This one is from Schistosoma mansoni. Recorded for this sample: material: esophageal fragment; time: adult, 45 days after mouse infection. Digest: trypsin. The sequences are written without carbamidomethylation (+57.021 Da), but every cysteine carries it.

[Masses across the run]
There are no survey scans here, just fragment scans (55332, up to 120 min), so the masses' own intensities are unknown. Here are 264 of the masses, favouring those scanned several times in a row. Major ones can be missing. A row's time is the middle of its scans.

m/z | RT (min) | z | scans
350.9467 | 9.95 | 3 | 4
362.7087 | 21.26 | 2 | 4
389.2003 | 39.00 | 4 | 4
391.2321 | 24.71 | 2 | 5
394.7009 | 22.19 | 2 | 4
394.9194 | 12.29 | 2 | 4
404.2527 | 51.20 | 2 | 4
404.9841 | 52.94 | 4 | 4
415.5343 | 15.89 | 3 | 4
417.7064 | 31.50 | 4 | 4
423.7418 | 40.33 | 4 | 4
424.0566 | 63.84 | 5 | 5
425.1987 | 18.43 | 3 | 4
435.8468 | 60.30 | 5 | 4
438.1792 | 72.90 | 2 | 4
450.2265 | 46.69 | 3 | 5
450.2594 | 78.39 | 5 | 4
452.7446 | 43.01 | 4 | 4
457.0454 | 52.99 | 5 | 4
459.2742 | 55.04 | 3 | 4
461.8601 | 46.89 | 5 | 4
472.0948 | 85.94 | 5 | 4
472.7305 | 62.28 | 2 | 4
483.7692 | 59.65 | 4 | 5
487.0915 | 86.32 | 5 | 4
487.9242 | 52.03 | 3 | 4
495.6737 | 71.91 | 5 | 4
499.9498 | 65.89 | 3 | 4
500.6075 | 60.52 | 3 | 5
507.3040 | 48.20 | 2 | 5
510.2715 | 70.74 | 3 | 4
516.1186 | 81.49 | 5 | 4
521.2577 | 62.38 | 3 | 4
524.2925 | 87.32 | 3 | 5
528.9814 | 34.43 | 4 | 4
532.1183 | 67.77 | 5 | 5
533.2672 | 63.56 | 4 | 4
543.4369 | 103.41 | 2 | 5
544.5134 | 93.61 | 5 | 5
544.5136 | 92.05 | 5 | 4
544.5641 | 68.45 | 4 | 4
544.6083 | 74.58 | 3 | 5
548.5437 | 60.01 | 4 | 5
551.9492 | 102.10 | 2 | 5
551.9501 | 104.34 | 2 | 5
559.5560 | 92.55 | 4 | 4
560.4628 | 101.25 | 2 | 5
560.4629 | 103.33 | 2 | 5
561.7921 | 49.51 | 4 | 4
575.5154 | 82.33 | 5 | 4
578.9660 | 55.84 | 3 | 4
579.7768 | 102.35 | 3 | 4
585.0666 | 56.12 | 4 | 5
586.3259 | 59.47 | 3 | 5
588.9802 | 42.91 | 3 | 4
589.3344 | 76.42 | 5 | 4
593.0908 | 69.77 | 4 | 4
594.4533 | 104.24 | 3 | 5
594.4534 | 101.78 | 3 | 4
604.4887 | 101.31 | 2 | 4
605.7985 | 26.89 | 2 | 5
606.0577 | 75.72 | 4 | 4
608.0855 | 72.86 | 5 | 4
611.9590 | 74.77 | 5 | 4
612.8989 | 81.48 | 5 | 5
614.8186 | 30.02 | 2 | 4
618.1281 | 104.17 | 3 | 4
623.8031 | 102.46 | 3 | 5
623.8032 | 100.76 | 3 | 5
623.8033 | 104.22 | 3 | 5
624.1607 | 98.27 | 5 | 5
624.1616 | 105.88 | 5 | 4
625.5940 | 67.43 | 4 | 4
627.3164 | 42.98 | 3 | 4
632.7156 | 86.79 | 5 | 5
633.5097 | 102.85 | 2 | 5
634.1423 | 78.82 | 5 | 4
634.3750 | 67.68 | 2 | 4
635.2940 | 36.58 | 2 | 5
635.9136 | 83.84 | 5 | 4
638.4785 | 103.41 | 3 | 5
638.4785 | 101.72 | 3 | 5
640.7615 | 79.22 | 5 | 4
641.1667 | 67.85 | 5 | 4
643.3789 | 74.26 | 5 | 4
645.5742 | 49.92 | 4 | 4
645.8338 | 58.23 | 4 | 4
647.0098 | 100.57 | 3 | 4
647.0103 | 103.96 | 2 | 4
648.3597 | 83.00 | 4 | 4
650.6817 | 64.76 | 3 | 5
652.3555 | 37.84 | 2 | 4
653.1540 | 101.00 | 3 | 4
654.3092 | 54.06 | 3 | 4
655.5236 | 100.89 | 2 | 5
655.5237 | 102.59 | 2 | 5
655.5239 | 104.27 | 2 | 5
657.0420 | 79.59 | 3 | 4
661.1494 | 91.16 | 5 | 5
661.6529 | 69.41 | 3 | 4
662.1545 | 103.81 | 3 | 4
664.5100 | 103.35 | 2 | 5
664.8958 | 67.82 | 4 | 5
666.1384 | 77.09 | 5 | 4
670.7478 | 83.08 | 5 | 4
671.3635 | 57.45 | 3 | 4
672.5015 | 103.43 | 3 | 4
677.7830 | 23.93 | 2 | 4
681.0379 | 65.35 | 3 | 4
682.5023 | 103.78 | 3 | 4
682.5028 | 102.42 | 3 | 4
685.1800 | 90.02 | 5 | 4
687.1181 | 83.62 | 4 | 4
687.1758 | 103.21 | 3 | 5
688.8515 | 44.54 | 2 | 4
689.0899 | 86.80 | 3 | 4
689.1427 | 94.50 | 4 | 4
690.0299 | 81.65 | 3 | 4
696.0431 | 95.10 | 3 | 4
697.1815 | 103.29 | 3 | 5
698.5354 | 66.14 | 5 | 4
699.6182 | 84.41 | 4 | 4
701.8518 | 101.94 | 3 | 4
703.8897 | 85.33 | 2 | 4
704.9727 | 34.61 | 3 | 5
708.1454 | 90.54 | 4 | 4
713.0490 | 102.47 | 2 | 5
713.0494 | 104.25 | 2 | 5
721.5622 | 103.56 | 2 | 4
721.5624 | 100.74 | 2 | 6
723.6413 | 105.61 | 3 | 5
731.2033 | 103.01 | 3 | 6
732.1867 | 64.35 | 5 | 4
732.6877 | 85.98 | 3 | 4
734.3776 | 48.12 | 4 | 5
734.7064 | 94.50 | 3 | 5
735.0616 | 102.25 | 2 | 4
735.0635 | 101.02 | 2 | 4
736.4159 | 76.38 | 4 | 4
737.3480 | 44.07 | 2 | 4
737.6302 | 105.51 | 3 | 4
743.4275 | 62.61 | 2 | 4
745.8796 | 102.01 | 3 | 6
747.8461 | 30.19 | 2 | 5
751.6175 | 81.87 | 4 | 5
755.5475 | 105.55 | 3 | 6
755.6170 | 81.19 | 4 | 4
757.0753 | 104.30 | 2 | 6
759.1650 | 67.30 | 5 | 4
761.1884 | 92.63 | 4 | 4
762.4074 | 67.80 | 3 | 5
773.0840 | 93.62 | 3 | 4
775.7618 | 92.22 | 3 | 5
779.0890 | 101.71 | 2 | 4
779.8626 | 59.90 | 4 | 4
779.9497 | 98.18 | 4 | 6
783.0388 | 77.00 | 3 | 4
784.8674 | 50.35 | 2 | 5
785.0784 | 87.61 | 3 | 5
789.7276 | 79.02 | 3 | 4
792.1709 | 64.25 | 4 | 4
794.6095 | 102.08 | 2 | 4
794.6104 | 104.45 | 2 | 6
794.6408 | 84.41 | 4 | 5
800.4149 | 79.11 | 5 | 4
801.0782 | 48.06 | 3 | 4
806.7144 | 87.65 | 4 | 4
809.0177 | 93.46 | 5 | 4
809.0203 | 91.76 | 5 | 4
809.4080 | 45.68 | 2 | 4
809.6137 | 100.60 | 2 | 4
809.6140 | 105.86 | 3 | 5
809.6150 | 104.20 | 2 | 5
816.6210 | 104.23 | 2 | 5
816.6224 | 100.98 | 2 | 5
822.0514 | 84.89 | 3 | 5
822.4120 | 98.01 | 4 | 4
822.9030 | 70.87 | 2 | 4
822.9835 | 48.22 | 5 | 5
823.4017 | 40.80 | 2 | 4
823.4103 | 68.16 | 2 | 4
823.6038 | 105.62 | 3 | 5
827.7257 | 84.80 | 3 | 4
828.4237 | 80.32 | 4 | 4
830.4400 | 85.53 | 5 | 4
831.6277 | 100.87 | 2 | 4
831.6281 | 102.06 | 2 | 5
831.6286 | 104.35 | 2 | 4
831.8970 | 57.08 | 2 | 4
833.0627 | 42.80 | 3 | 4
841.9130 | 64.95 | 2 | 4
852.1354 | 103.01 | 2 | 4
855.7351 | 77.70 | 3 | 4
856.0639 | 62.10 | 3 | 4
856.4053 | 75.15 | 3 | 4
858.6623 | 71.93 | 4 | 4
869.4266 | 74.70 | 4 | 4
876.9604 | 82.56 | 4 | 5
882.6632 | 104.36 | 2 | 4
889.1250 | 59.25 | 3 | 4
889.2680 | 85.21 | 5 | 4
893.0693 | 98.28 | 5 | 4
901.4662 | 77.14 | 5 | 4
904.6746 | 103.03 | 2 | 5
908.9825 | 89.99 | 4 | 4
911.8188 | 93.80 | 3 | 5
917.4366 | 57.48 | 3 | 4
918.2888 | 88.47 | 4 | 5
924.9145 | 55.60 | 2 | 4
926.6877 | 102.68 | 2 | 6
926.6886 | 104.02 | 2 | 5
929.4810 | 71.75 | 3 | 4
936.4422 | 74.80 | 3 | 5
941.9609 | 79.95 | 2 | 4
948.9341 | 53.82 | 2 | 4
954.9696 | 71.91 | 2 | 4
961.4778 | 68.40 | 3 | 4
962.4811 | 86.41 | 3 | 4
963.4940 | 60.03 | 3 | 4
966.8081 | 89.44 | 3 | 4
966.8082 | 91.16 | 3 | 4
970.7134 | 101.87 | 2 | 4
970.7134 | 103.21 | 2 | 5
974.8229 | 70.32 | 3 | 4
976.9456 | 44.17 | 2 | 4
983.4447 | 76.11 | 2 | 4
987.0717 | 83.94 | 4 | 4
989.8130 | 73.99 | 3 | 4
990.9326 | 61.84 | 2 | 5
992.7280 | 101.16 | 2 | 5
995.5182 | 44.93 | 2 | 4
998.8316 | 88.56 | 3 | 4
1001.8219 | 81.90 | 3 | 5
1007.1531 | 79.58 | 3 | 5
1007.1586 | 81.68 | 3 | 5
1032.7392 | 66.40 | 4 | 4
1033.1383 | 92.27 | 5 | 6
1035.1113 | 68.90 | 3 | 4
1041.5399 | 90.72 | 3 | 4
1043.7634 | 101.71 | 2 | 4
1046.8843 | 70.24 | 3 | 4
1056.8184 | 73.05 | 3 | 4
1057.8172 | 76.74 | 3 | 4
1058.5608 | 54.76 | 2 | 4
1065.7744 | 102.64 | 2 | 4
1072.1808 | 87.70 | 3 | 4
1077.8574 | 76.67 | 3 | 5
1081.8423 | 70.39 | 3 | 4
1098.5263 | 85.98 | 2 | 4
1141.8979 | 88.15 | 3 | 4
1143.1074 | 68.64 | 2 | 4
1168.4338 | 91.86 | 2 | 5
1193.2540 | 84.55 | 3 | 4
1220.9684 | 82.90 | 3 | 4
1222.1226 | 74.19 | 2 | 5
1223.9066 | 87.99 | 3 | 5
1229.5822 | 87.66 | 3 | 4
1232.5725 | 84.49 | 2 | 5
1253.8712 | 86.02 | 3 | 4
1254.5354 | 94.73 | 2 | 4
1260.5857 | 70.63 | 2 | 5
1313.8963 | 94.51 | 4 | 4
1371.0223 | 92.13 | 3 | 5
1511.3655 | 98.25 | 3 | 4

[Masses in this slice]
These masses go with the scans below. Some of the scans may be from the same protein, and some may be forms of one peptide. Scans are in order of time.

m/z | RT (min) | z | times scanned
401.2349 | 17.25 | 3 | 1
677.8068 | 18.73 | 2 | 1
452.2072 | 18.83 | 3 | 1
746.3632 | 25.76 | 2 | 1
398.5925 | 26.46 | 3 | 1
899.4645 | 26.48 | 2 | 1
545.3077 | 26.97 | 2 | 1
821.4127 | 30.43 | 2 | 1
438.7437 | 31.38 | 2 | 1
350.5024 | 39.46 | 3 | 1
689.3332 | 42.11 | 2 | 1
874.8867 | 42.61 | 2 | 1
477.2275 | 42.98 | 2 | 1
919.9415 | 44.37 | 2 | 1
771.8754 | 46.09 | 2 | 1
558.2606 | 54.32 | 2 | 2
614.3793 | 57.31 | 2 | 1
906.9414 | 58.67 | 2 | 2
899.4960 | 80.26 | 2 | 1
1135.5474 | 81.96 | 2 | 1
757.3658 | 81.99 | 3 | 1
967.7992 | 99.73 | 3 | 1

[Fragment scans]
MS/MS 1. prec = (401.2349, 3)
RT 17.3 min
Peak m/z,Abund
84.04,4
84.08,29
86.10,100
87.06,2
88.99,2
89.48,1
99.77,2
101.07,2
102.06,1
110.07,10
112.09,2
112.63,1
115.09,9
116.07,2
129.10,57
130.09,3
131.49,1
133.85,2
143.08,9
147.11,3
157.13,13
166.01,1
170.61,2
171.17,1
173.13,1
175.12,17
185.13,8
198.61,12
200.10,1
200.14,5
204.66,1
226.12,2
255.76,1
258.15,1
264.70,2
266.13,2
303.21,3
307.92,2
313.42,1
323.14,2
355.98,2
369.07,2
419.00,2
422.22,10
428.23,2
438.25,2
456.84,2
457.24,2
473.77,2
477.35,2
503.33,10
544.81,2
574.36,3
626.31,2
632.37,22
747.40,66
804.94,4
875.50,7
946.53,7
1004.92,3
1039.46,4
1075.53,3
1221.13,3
Suggested sequence: IAAAKDESIKR, almost certain
From: MIF4G domain-containing protein (G4VTK4)
Peak annotations:
imm(E-H2O) 84.04
imm(K-NH3) 84.08
imm(L/I) 86.10
imm(E) 102.06
imm(R-NH3) 112.09
int(AA-CO) 115.09
int(AA) 143.08
a2 157.13
y1 175.12
b2 185.13
y3-NH3++ 200.14
y2 303.21
y7++ 438.25
y8++ 473.77
y4 503.33
y10++ 544.81
y5 632.37
y6 747.40
y7 875.50
y8 946.53

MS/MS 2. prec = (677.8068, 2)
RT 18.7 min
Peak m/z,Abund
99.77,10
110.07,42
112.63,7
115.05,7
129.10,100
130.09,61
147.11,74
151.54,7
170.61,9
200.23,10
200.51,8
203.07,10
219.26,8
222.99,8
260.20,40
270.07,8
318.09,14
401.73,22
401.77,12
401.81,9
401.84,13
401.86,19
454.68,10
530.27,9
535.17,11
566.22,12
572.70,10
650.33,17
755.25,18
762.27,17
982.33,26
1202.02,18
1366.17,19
Suggested sequence: SDDECHHTIIK, almost certain
From: MIF4G domain-containing protein (G4VTK4)
Peak annotations:
imm(H) 110.07
y1-H2O 129.10
y1-NH3 130.09
y1 147.11
b2 203.07
y2 260.20
b3 318.09
b8 982.33

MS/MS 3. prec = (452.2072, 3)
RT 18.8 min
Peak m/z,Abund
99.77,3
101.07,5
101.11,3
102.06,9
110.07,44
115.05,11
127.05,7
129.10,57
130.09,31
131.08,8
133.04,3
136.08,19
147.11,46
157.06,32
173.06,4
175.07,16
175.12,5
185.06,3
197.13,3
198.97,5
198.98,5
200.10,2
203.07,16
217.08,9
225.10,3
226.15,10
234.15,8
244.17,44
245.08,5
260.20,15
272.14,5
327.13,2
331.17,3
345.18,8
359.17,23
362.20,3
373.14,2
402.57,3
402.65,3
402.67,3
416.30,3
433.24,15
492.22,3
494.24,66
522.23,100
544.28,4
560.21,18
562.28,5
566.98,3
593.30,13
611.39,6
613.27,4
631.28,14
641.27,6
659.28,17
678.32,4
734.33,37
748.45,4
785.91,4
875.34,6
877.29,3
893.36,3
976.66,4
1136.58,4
Same neutral mass as scan 2, in a different charge state and at about the same time. Recurring here: scan 2's b2, y1 and y2.
Suggested sequence: SDDECHHTIIK, almost certain
From: MIF4G domain-containing protein (G4VTK4)
Peak annotations:
imm(K) 101.11
imm(E) 102.06
imm(H) 110.07
y1-H2O 129.10
y1-NH3 130.09
imm(C(cam)) 133.04
y1 147.11
a2 175.07
b2-H2O 185.06
b2 203.07
y2 260.20
y5 611.39
y6 748.45

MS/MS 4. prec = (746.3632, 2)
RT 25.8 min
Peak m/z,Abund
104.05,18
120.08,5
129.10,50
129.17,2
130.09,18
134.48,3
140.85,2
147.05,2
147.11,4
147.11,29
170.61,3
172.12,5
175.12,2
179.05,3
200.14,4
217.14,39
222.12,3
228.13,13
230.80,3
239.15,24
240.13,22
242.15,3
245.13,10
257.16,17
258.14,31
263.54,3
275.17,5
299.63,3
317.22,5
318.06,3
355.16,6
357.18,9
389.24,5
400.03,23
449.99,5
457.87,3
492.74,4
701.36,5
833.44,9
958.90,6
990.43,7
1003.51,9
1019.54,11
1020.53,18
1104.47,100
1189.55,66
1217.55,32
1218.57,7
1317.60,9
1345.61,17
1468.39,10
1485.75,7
Suggested sequence: MLEDDRETNIQK, almost certain
From: MIF4G domain-containing protein (G4VTK4)
Peak annotations:
imm(M) 104.05
y1-H2O 129.10
y1-NH3 130.09
y1 147.11
int(NI-CO) 200.14
a2 217.14
int(NI) 228.13
int(IQ) 242.15
b2 245.13
y2-H2O 257.16
y2-NH3 258.14
y2 275.17
y8 1003.51
b9 1104.47
a10 1189.55
b10 1217.55
b11 1345.61

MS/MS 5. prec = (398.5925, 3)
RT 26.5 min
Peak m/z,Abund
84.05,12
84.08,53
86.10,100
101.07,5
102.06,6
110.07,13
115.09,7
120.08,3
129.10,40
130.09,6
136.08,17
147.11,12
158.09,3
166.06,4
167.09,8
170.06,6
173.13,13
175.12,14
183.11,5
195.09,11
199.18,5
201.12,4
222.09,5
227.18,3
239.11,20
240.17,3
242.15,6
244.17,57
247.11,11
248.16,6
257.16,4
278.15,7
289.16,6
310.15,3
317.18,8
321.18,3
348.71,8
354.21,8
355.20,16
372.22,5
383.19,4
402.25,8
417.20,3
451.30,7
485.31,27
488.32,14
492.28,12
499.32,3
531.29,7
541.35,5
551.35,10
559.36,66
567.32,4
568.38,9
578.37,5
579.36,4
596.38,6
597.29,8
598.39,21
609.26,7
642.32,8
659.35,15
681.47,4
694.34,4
Suggested sequence: KKEPLIIQPK, almost certain
From: MIF4G domain-containing protein (G4VTK4)
Peak annotations:
imm(E-H2O) 84.05
imm(K-NH3) 84.08
imm(L/I) 86.10
imm(Q) 101.07
imm(E) 102.06
b2++ 129.10
y1-NH3 130.09
y1 147.11
b2-NH3 240.17
b4++ 242.15
y2 244.17
y3-H2O 354.21
y3-NH3 355.20
y3 372.22
y4 485.31
a5 568.38
b5-H2O 578.37
b5-NH3 579.36
b5 596.38
y5 598.39

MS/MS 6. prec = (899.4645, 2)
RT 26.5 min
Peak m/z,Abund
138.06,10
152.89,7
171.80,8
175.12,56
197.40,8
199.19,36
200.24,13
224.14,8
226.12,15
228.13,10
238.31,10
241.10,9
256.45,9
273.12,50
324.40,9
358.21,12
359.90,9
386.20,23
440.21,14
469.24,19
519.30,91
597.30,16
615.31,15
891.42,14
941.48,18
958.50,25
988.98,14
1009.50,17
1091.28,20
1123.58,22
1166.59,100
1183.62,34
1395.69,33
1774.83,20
Suggested sequence: SANITQPQPQVDTSRR, highly likely
From: MIF4G domain-containing protein (G4VTK4)
Peak annotations:
y1 175.12
int(QP) 226.12
int(NI) 228.13
b3 273.12
a4 358.21
b4 386.20
int(PQVD) 440.21
b5-H2O 469.24
y4 519.30
b6-H2O 597.30
b6 615.31
y8-NH3 941.48
y8 958.50
y10-NH3 1166.59
y10 1183.62
y12-NH3 1395.69

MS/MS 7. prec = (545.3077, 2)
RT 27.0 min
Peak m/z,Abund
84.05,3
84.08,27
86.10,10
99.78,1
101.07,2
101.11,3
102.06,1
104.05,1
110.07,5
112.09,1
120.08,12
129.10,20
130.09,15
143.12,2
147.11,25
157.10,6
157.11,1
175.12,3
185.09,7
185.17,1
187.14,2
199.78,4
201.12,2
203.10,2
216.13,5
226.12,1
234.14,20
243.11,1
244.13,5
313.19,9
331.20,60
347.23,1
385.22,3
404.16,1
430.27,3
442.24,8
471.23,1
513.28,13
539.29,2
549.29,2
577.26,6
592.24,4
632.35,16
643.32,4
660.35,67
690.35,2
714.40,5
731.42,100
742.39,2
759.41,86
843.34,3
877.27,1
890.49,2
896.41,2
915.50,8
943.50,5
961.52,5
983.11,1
Suggested sequence: RVEGAFVPSK, almost certain
From: MIF4G domain-containing protein (G4VTK4)
Peak annotations:
imm(E-H2O) 84.05
imm(K-NH3) 84.08
imm(K) 101.11
imm(E) 102.06
imm(R-NH3) 112.09
imm(F) 120.08
y1-H2O 129.10
y1-NH3 130.09
y1 147.11
int(PS-CO) 157.10
int(PS) 185.09
y2-H2O 216.13
y2 234.14
y3-H2O 313.19
y3 331.20
b3 385.22
y4 430.27
b4 442.24
b5 513.28
a6 632.35
b6-NH3 643.32
b6 660.35
a7 731.42
b7-NH3 742.39
b7 759.41
a9 915.50
b9 943.50

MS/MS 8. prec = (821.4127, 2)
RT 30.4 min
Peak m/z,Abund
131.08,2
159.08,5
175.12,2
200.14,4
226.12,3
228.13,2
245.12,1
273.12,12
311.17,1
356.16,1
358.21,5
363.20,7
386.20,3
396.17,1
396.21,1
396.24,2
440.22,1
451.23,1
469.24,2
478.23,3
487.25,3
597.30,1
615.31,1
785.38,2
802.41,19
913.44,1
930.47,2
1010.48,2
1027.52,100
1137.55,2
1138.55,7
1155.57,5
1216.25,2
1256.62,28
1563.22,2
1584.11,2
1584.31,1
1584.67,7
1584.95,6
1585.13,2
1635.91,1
Against scan 6, this peptide measures about 156.10 Da lighter. Shared peaks include that scan's b3, b4, b6 and y1. Shifted by that mass: scan 6's y4 to 363.20 (y3 here), y8 to 802.41 (y7 here), y10 to 1027.52 (y9 here).
Suggested sequence: SANITQPQPQVDTSR, almost certain
From: MIF4G domain-containing protein (G4VTK4)
Peak annotations:
a2 131.08
b2 159.08
y1 175.12
int(NI-CO) 200.14
int(QP) 226.12
int(NI) 228.13
a3 245.12
b3 273.12
a4 358.21
y3 363.20
b4 386.20
int(PQVD) 440.22
int(QPQP) 451.23
b5-H2O 469.24
y4 478.23
b5 487.25
b6-H2O 597.30
b6 615.31
y7-NH3 785.38
y7 802.41
y8-NH3 913.44
y8 930.47
y9-NH3 1010.48
y9 1027.52
y10-NH3 1138.55
y10 1155.57
y11 1256.62

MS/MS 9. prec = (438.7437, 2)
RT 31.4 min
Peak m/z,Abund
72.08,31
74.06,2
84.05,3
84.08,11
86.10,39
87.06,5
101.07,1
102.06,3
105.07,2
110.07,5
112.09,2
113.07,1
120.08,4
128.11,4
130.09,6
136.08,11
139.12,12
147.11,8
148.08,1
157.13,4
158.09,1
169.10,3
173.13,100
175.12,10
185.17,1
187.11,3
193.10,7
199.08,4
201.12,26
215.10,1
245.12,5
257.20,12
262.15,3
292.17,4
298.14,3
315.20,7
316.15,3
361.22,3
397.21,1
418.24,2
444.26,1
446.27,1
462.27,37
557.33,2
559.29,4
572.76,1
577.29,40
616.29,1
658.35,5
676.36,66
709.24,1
Suggested sequence: SIVDTVSR, almost certain
From: MIF4G domain-containing protein (G4VTK4)
Peak annotations:
imm(V) 72.08
imm(T) 74.06
imm(L/I) 86.10
imm(R-NH3) 112.09
y1-NH3 158.09
int(VS-H2O) 169.10
a2 173.13
y1 175.12
int(VS) 187.11
b2 201.12
int(VD) 215.10
y2-NH3 245.12
y2 262.15
int(VDT-H2O) 298.14
int(VDT) 316.15
y3 361.22
b4-H2O 397.21
y4-H2O 444.26
y4 462.27
y5-H2O 559.29
y5 577.29
y6-H2O 658.35
y6 676.36

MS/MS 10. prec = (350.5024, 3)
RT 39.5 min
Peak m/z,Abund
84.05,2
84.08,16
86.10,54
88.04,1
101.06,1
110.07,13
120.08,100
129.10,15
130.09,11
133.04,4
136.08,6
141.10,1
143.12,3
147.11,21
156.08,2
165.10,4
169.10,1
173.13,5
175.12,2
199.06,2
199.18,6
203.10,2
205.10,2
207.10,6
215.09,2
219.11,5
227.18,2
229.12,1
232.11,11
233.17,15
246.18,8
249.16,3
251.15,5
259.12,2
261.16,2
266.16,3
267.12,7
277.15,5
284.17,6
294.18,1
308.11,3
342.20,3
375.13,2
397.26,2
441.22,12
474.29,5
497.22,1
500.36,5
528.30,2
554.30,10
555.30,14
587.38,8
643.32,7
Suggested sequence: FCVDMLHK, almost certain
From: MIF4G domain-containing protein (G4VTK4)
Peak annotations:
imm(K-NH3) 84.08
imm(L/I) 86.10
imm(D) 88.04
imm(H) 110.07
imm(F) 120.08
y1-H2O 129.10
y1-NH3 130.09
imm(C(cam)) 133.04
y1 147.11
int(LH) 251.15
y2-H2O 266.16
y2 284.17
b2 308.11
int(CVD) 375.13
y3 397.26
int(DMLH) 497.22
y4 528.30
y5 643.32

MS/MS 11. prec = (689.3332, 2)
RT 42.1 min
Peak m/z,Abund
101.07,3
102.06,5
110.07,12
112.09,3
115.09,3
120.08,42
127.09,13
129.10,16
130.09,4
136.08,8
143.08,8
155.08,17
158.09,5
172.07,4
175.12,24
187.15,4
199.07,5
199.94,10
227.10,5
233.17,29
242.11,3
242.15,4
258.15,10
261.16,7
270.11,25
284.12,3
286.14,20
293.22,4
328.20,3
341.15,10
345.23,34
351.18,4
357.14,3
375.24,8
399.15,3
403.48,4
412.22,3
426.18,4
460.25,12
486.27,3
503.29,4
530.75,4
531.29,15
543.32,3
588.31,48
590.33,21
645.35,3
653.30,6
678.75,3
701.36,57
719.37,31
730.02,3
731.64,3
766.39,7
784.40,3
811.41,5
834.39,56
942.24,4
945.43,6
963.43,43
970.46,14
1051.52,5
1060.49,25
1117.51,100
Suggested sequence: IFGPEDESQSLR, highly likely
From: UBX domain-containing protein 4 (A0A3Q0KDE0)
Peak annotations:
imm(Q) 101.07
imm(E) 102.06
imm(R-NH3) 112.09
imm(F) 120.08
int(GP-CO) 127.09
int(GP) 155.08
y1-NH3 158.09
y1 175.12
int(PE) 227.10
a2 233.17
b2 261.16
int(GPE) 284.12
y6-H2O++ 351.18
y3 375.24
int(GPED) 399.15
y4-NH3 486.27
y4 503.29
y9++ 530.75
y5 590.33
y6-H2O 701.36
y6 719.37
y7 834.39
y8-H2O 945.43
y8 963.43
y9 1060.49
y10 1117.51

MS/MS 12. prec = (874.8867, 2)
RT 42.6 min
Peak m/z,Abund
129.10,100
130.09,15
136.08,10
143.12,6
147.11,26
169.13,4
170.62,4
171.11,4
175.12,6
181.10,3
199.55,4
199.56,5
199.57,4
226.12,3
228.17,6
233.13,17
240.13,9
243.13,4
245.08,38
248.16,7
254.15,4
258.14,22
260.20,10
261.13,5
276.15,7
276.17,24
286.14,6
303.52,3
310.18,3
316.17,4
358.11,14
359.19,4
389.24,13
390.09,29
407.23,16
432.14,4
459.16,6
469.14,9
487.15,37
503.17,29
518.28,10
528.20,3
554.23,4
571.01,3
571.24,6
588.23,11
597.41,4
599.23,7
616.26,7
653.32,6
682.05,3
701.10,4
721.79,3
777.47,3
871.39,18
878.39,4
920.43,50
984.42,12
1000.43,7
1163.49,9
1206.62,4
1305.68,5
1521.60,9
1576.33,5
Suggested sequence: VKENDYESMFEETK, almost certain
From: MIF4G domain-containing protein (G4VTK4)
Peak annotations:
y1-H2O 129.10
y1-NH3 130.09
imm(Y) 136.08
y1 147.11
b2 228.17
y2 248.16
y3-H2O 359.19
y5 653.32
y7 871.39
b7 878.39
y8 1000.43
y9 1163.49
y12 1521.60

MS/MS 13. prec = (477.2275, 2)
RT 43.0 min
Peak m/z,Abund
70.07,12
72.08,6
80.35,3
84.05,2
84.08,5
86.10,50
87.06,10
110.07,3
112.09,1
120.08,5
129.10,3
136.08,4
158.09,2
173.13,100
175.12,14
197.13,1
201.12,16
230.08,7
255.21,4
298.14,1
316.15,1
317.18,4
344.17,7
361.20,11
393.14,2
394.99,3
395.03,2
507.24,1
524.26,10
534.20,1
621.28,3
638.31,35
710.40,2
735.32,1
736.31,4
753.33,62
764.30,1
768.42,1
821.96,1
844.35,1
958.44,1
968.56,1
Suggested sequence: SLDNYWR, almost certain
From: MIF4G domain-containing protein (G4VTK4)
Peak annotations:
imm(L/I) 86.10
imm(N) 87.06
imm(R-NH3) 112.09
imm(Y) 136.08
y1-NH3 158.09
a2 173.13
y1 175.12
b2 201.12
int(DN) 230.08
b3-H2O 298.14
b3 316.15
y2-NH3 344.17
y2 361.20
int(DNY) 393.14
y3-NH3 507.24
y3 524.26
y4-NH3 621.28
y4 638.31
y5-H2O 735.32
y5-NH3 736.31
y5 753.33

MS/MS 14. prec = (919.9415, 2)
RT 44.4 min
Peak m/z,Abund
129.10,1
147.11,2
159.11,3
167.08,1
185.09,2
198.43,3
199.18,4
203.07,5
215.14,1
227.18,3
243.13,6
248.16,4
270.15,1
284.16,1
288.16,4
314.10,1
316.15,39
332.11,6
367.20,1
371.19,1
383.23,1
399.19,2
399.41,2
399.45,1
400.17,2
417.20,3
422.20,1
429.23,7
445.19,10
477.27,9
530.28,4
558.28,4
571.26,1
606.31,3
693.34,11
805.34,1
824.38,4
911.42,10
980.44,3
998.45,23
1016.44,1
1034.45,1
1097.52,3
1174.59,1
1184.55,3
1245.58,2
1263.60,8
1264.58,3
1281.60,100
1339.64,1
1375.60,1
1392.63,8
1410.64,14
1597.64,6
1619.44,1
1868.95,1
Suggested sequence: SDIIEPSVSSMSETQTK, almost certain
From: UBX domain-containing protein 4 (A0A3Q0KDE0)
Peak annotations:
y1-H2O 129.10
y1 147.11
int(PS-H2O) 167.08
int(PS) 185.09
int(II-CO) 199.18
b2 203.07
int(IE-CO) 215.14
int(II) 227.18
int(IE) 243.13
y2 248.16
int(PSV) 284.16
a3 288.16
b3 316.15
int(PSVS) 371.19
b4 429.23
y4 477.27
a5 530.28
b5 558.28
y5 606.31
y6 693.34
y7 824.38
y8 911.42
y9-H2O 980.44
y9 998.45
y10 1097.52
y11 1184.55
y12-H2O 1263.60
y12-NH3 1264.58
y12 1281.60
y13-H2O 1392.63
y13 1410.64

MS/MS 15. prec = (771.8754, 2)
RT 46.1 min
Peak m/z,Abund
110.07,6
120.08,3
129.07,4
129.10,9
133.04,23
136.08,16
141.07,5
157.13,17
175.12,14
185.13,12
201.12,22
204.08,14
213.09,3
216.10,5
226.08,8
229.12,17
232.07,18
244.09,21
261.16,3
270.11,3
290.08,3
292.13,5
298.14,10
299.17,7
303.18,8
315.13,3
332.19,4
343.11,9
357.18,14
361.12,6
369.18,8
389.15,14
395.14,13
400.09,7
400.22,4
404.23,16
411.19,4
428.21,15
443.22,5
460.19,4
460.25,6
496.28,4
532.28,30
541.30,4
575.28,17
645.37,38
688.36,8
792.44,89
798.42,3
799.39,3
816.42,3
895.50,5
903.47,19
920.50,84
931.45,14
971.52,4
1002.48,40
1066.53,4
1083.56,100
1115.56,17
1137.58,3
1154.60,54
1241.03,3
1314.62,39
Suggested sequence: VECAYQFIQTQR, almost certain
From: UBX domain-containing protein 4 (A0A3Q0KDE0)
Peak annotations:
imm(F) 120.08
imm(C(cam)) 133.04
imm(Y) 136.08
y1 175.12
a2 201.12
int(CA-CO) 204.08
b2 229.12
int(CA) 232.07
int(EC) 290.08
int(YQ) 292.13
y2 303.18
int(ECA-H2O) 343.11
int(ECA) 361.12
b3 389.15
int(CAY) 395.14
y3 404.23
b4 460.19
y4 532.28
y5 645.37
y6 792.44
y7-NH3 903.47
y7 920.50
y8-NH3 1066.53
y8 1083.56
y9 1154.60
y10 1314.62

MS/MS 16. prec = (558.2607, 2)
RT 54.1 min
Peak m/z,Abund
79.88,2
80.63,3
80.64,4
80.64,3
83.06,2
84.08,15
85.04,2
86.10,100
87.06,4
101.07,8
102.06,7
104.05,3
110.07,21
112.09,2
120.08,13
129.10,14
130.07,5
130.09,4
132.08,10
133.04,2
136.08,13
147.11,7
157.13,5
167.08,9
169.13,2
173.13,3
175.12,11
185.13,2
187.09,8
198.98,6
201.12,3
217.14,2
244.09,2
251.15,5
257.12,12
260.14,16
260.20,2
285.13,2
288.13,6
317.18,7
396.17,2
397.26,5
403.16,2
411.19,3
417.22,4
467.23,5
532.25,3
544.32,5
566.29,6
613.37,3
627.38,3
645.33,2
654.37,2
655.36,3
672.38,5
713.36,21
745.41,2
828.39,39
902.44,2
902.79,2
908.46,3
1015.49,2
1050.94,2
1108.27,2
Suggested sequence: TWDFVYER, almost certain
From: MIF4G domain-containing protein (G4VTK4)
Peak annotations:
imm(E) 102.06
imm(R-NH3) 112.09
imm(F) 120.08
imm(Y) 136.08
y1 175.12
a2 260.14
b2 288.13
b3 403.16
y3 467.23
y4 566.29
y5 713.36
y6 828.39

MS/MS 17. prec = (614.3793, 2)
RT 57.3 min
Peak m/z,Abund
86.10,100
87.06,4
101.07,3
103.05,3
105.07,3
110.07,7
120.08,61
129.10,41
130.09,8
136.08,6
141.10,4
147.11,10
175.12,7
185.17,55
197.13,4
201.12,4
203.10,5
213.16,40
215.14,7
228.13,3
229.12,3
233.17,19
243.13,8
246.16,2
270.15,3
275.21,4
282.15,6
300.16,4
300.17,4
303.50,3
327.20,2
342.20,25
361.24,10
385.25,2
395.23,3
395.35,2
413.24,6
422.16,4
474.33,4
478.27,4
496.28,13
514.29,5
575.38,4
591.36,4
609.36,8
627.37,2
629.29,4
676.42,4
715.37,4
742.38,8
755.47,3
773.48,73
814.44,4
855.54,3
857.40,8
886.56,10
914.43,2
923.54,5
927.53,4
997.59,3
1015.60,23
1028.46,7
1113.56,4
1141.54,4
Suggested sequence: VIEIPTTITIK, almost certain
From: MIF4G domain-containing protein (G4VTK4)
Peak annotations:
imm(L/I) 86.10
y1-H2O 129.10
y1-NH3 130.09
y1 147.11
a2 185.17
int(TI-H2O) 197.13
int(TT) 203.10
b2 213.16
int(TI) 215.14
int(IE) 243.13
int(PTT-H2O) 282.15
int(PTT) 300.16
b3 342.20
y3 361.24
int(IPTT) 413.24
y4 474.33
int(PTTIT) 514.29
y5 575.38
int(PTTITI) 627.37
y6 676.42
y7-H2O 755.47
y7 773.48
y8 886.56
y9-H2O 997.59
y9 1015.60

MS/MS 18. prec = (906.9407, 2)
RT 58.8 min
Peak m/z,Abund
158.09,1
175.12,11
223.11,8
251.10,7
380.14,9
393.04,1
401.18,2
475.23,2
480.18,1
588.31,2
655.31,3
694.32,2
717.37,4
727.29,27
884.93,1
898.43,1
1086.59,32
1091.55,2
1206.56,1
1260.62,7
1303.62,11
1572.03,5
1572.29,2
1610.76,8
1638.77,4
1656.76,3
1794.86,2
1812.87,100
Suggested sequence: none found

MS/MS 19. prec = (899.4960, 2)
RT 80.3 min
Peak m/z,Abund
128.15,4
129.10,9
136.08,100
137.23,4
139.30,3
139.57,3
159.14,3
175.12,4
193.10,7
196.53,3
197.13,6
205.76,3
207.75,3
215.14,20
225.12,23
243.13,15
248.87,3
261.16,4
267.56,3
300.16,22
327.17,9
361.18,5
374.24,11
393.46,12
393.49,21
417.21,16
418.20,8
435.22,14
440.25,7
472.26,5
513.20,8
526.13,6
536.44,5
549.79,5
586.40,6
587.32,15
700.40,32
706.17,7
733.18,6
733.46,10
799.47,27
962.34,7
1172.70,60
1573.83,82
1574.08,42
Suggested sequence: ELGYYPSAALFLVLNK, highly likely
From: UBX domain-containing protein 4 (A0A3Q0KDE0)
Peak annotations:
y1-H2O 129.10
imm(Y) 136.08
a2 215.14
b2-H2O 225.12
b2 243.13
y2 261.16
b3 300.16
int(PSAA) 327.17
y3 374.24
int(PSAAL) 440.25
y5 586.40
int(PSAALF) 587.32
y6 733.46
y11 1172.70

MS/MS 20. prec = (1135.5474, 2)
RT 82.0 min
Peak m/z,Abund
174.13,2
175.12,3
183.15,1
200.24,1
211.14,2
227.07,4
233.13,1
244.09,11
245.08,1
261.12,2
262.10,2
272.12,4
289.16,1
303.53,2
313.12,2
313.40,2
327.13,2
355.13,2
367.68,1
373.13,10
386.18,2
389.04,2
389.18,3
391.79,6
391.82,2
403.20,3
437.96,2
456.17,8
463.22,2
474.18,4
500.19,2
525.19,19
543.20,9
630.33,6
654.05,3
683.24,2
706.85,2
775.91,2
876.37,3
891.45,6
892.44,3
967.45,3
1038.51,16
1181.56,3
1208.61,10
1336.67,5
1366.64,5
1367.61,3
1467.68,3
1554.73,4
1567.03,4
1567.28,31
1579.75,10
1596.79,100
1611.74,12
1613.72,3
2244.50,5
Suggested sequence: [Acetyl]-SDQTSLPYQGIFNFNINNR, almost certain
From: MIF4G domain-containing protein (G4VTK4)
Peak annotations:
y1 175.12
int(LP-CO) 183.15
int(LP) 211.14
b2-H2O 227.07
int(PY-CO) 233.13
int(DQ) 244.09
b2 245.08
int(PY) 261.12
y2 289.16
b3-H2O 355.13
b3 373.13
y3-NH3 386.18
int(PYQ) 389.18
y3 403.20
b4-H2O 456.17
b4 474.18
b5-H2O 543.20
y5 630.33
y7 891.45
y8 1038.51
y10 1208.61
y11 1336.67
y13-NH3 1579.75
y13 1596.79

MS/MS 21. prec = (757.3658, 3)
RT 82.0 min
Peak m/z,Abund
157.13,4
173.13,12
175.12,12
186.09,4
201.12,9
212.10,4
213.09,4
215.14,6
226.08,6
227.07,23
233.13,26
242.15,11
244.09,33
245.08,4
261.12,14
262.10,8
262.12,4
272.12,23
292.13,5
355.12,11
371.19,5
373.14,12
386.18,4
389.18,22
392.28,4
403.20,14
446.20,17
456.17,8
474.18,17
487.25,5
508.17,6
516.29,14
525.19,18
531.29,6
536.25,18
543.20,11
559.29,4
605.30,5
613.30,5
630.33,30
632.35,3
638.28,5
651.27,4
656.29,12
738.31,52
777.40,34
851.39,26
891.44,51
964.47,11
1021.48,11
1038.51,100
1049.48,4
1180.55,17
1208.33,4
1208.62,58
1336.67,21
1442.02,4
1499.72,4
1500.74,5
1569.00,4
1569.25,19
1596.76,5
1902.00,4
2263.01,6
Same neutral mass as scan 20, at another charge and at about the same time. Recurring here: scan 20's b4, y1, y3, y5, y7, y8, y10 and y11.
Suggested sequence: [Acetyl]-SDQTSLPYQGIFNFNINNR, almost certain
From: MIF4G domain-containing protein (G4VTK4)
Peak annotations:
int(SL-CO) 173.13
y1 175.12
int(QG) 186.09
int(SL) 201.12
b2-H2O 227.07
int(PY-CO) 233.13
int(DQ) 244.09
b2 245.08
int(PY) 261.12
int(FN) 262.12
int(YQ) 292.13
b3-H2O 355.12
b3 373.14
y3-NH3 386.18
int(PYQ) 389.18
y3 403.20
int(PYQG) 446.20
b4-H2O 456.17
b4 474.18
y4 516.29
b5-H2O 543.20
int(PYQGI) 559.29
y5-NH3 613.30
y5 630.33
b6-H2O 656.29
y6 777.40
y7 891.44
y8-NH3 1021.48
y8 1038.51
y10 1208.62
y11 1336.67

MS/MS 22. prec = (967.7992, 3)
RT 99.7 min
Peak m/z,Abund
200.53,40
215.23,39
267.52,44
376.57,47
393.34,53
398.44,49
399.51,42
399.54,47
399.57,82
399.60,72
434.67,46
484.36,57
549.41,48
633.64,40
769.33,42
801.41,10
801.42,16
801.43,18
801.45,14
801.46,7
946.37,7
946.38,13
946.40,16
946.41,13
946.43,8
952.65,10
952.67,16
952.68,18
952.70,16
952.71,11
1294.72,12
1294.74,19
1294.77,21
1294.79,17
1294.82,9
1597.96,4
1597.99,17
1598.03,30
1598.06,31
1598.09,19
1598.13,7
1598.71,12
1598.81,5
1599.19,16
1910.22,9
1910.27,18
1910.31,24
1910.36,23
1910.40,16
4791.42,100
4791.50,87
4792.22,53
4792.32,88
Suggested sequence: no peptide assigned

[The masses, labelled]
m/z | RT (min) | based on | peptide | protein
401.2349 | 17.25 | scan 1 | IAAAKDESIKR | MIF4G domain-containing protein (G4VTK4)
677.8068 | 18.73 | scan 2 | SDDECHHTIIK | MIF4G domain-containing protein (G4VTK4)
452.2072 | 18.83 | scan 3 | SDDECHHTIIK | MIF4G domain-containing protein (G4VTK4)
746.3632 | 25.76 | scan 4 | MLEDDRETNIQK | MIF4G domain-containing protein (G4VTK4)
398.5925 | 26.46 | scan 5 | KKEPLIIQPK | MIF4G domain-containing protein (G4VTK4)
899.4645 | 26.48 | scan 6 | SANITQPQPQVDTSRR | MIF4G domain-containing protein (G4VTK4)
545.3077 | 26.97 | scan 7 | RVEGAFVPSK | MIF4G domain-containing protein (G4VTK4)
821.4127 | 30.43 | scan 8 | SANITQPQPQVDTSR | MIF4G domain-containing protein (G4VTK4)
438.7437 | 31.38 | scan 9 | SIVDTVSR | MIF4G domain-containing protein (G4VTK4)
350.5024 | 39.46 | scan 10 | FCVDMLHK | MIF4G domain-containing protein (G4VTK4)
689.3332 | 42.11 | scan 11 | IFGPEDESQSLR | UBX domain-containing protein 4 (A0A3Q0KDE0)
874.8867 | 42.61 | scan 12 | VKENDYESMFEETK | MIF4G domain-containing protein (G4VTK4)
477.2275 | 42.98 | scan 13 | SLDNYWR | MIF4G domain-containing protein (G4VTK4)
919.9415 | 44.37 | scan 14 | SDIIEPSVSSMSETQTK | UBX domain-containing protein 4 (A0A3Q0KDE0)
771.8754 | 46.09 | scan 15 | VECAYQFIQTQR | UBX domain-containing protein 4 (A0A3Q0KDE0)
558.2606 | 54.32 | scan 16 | TWDFVYER | MIF4G domain-containing protein (G4VTK4)
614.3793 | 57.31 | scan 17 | VIEIPTTITIK | MIF4G domain-containing protein (G4VTK4)
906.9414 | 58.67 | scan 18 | unknown | -
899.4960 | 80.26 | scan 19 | ELGYYPSAALFLVLNK | UBX domain-containing protein 4 (A0A3Q0KDE0)
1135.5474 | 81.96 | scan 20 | [Acetyl]-SDQTSLPYQGIFNFNINNR | MIF4G domain-containing protein (G4VTK4)
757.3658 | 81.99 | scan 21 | [Acetyl]-SDQTSLPYQGIFNFNINNR | MIF4G domain-containing protein (G4VTK4)
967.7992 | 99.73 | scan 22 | unknown | -

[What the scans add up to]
- Scans 1, 2, 3, 4, 5, 6, 7, 8, 9, 10, 12, 13, 16, 17, 20 and 21: 14 peptides of MIF4G domain-containing protein (G4VTK4). These scans cover residues 2-20, 161-170, 274-280, 303-323, 443-465, 566-581, 680-693, 698-716, 747-754 and 860-867 of its 1013 residues.
- Scans 11, 14, 15 and 19: 4 peptides of UBX domain-containing protein 4 (A0A3Q0KDE0). These scans cover residues 138-154, 164-175 and 351-378 of its 486 residues.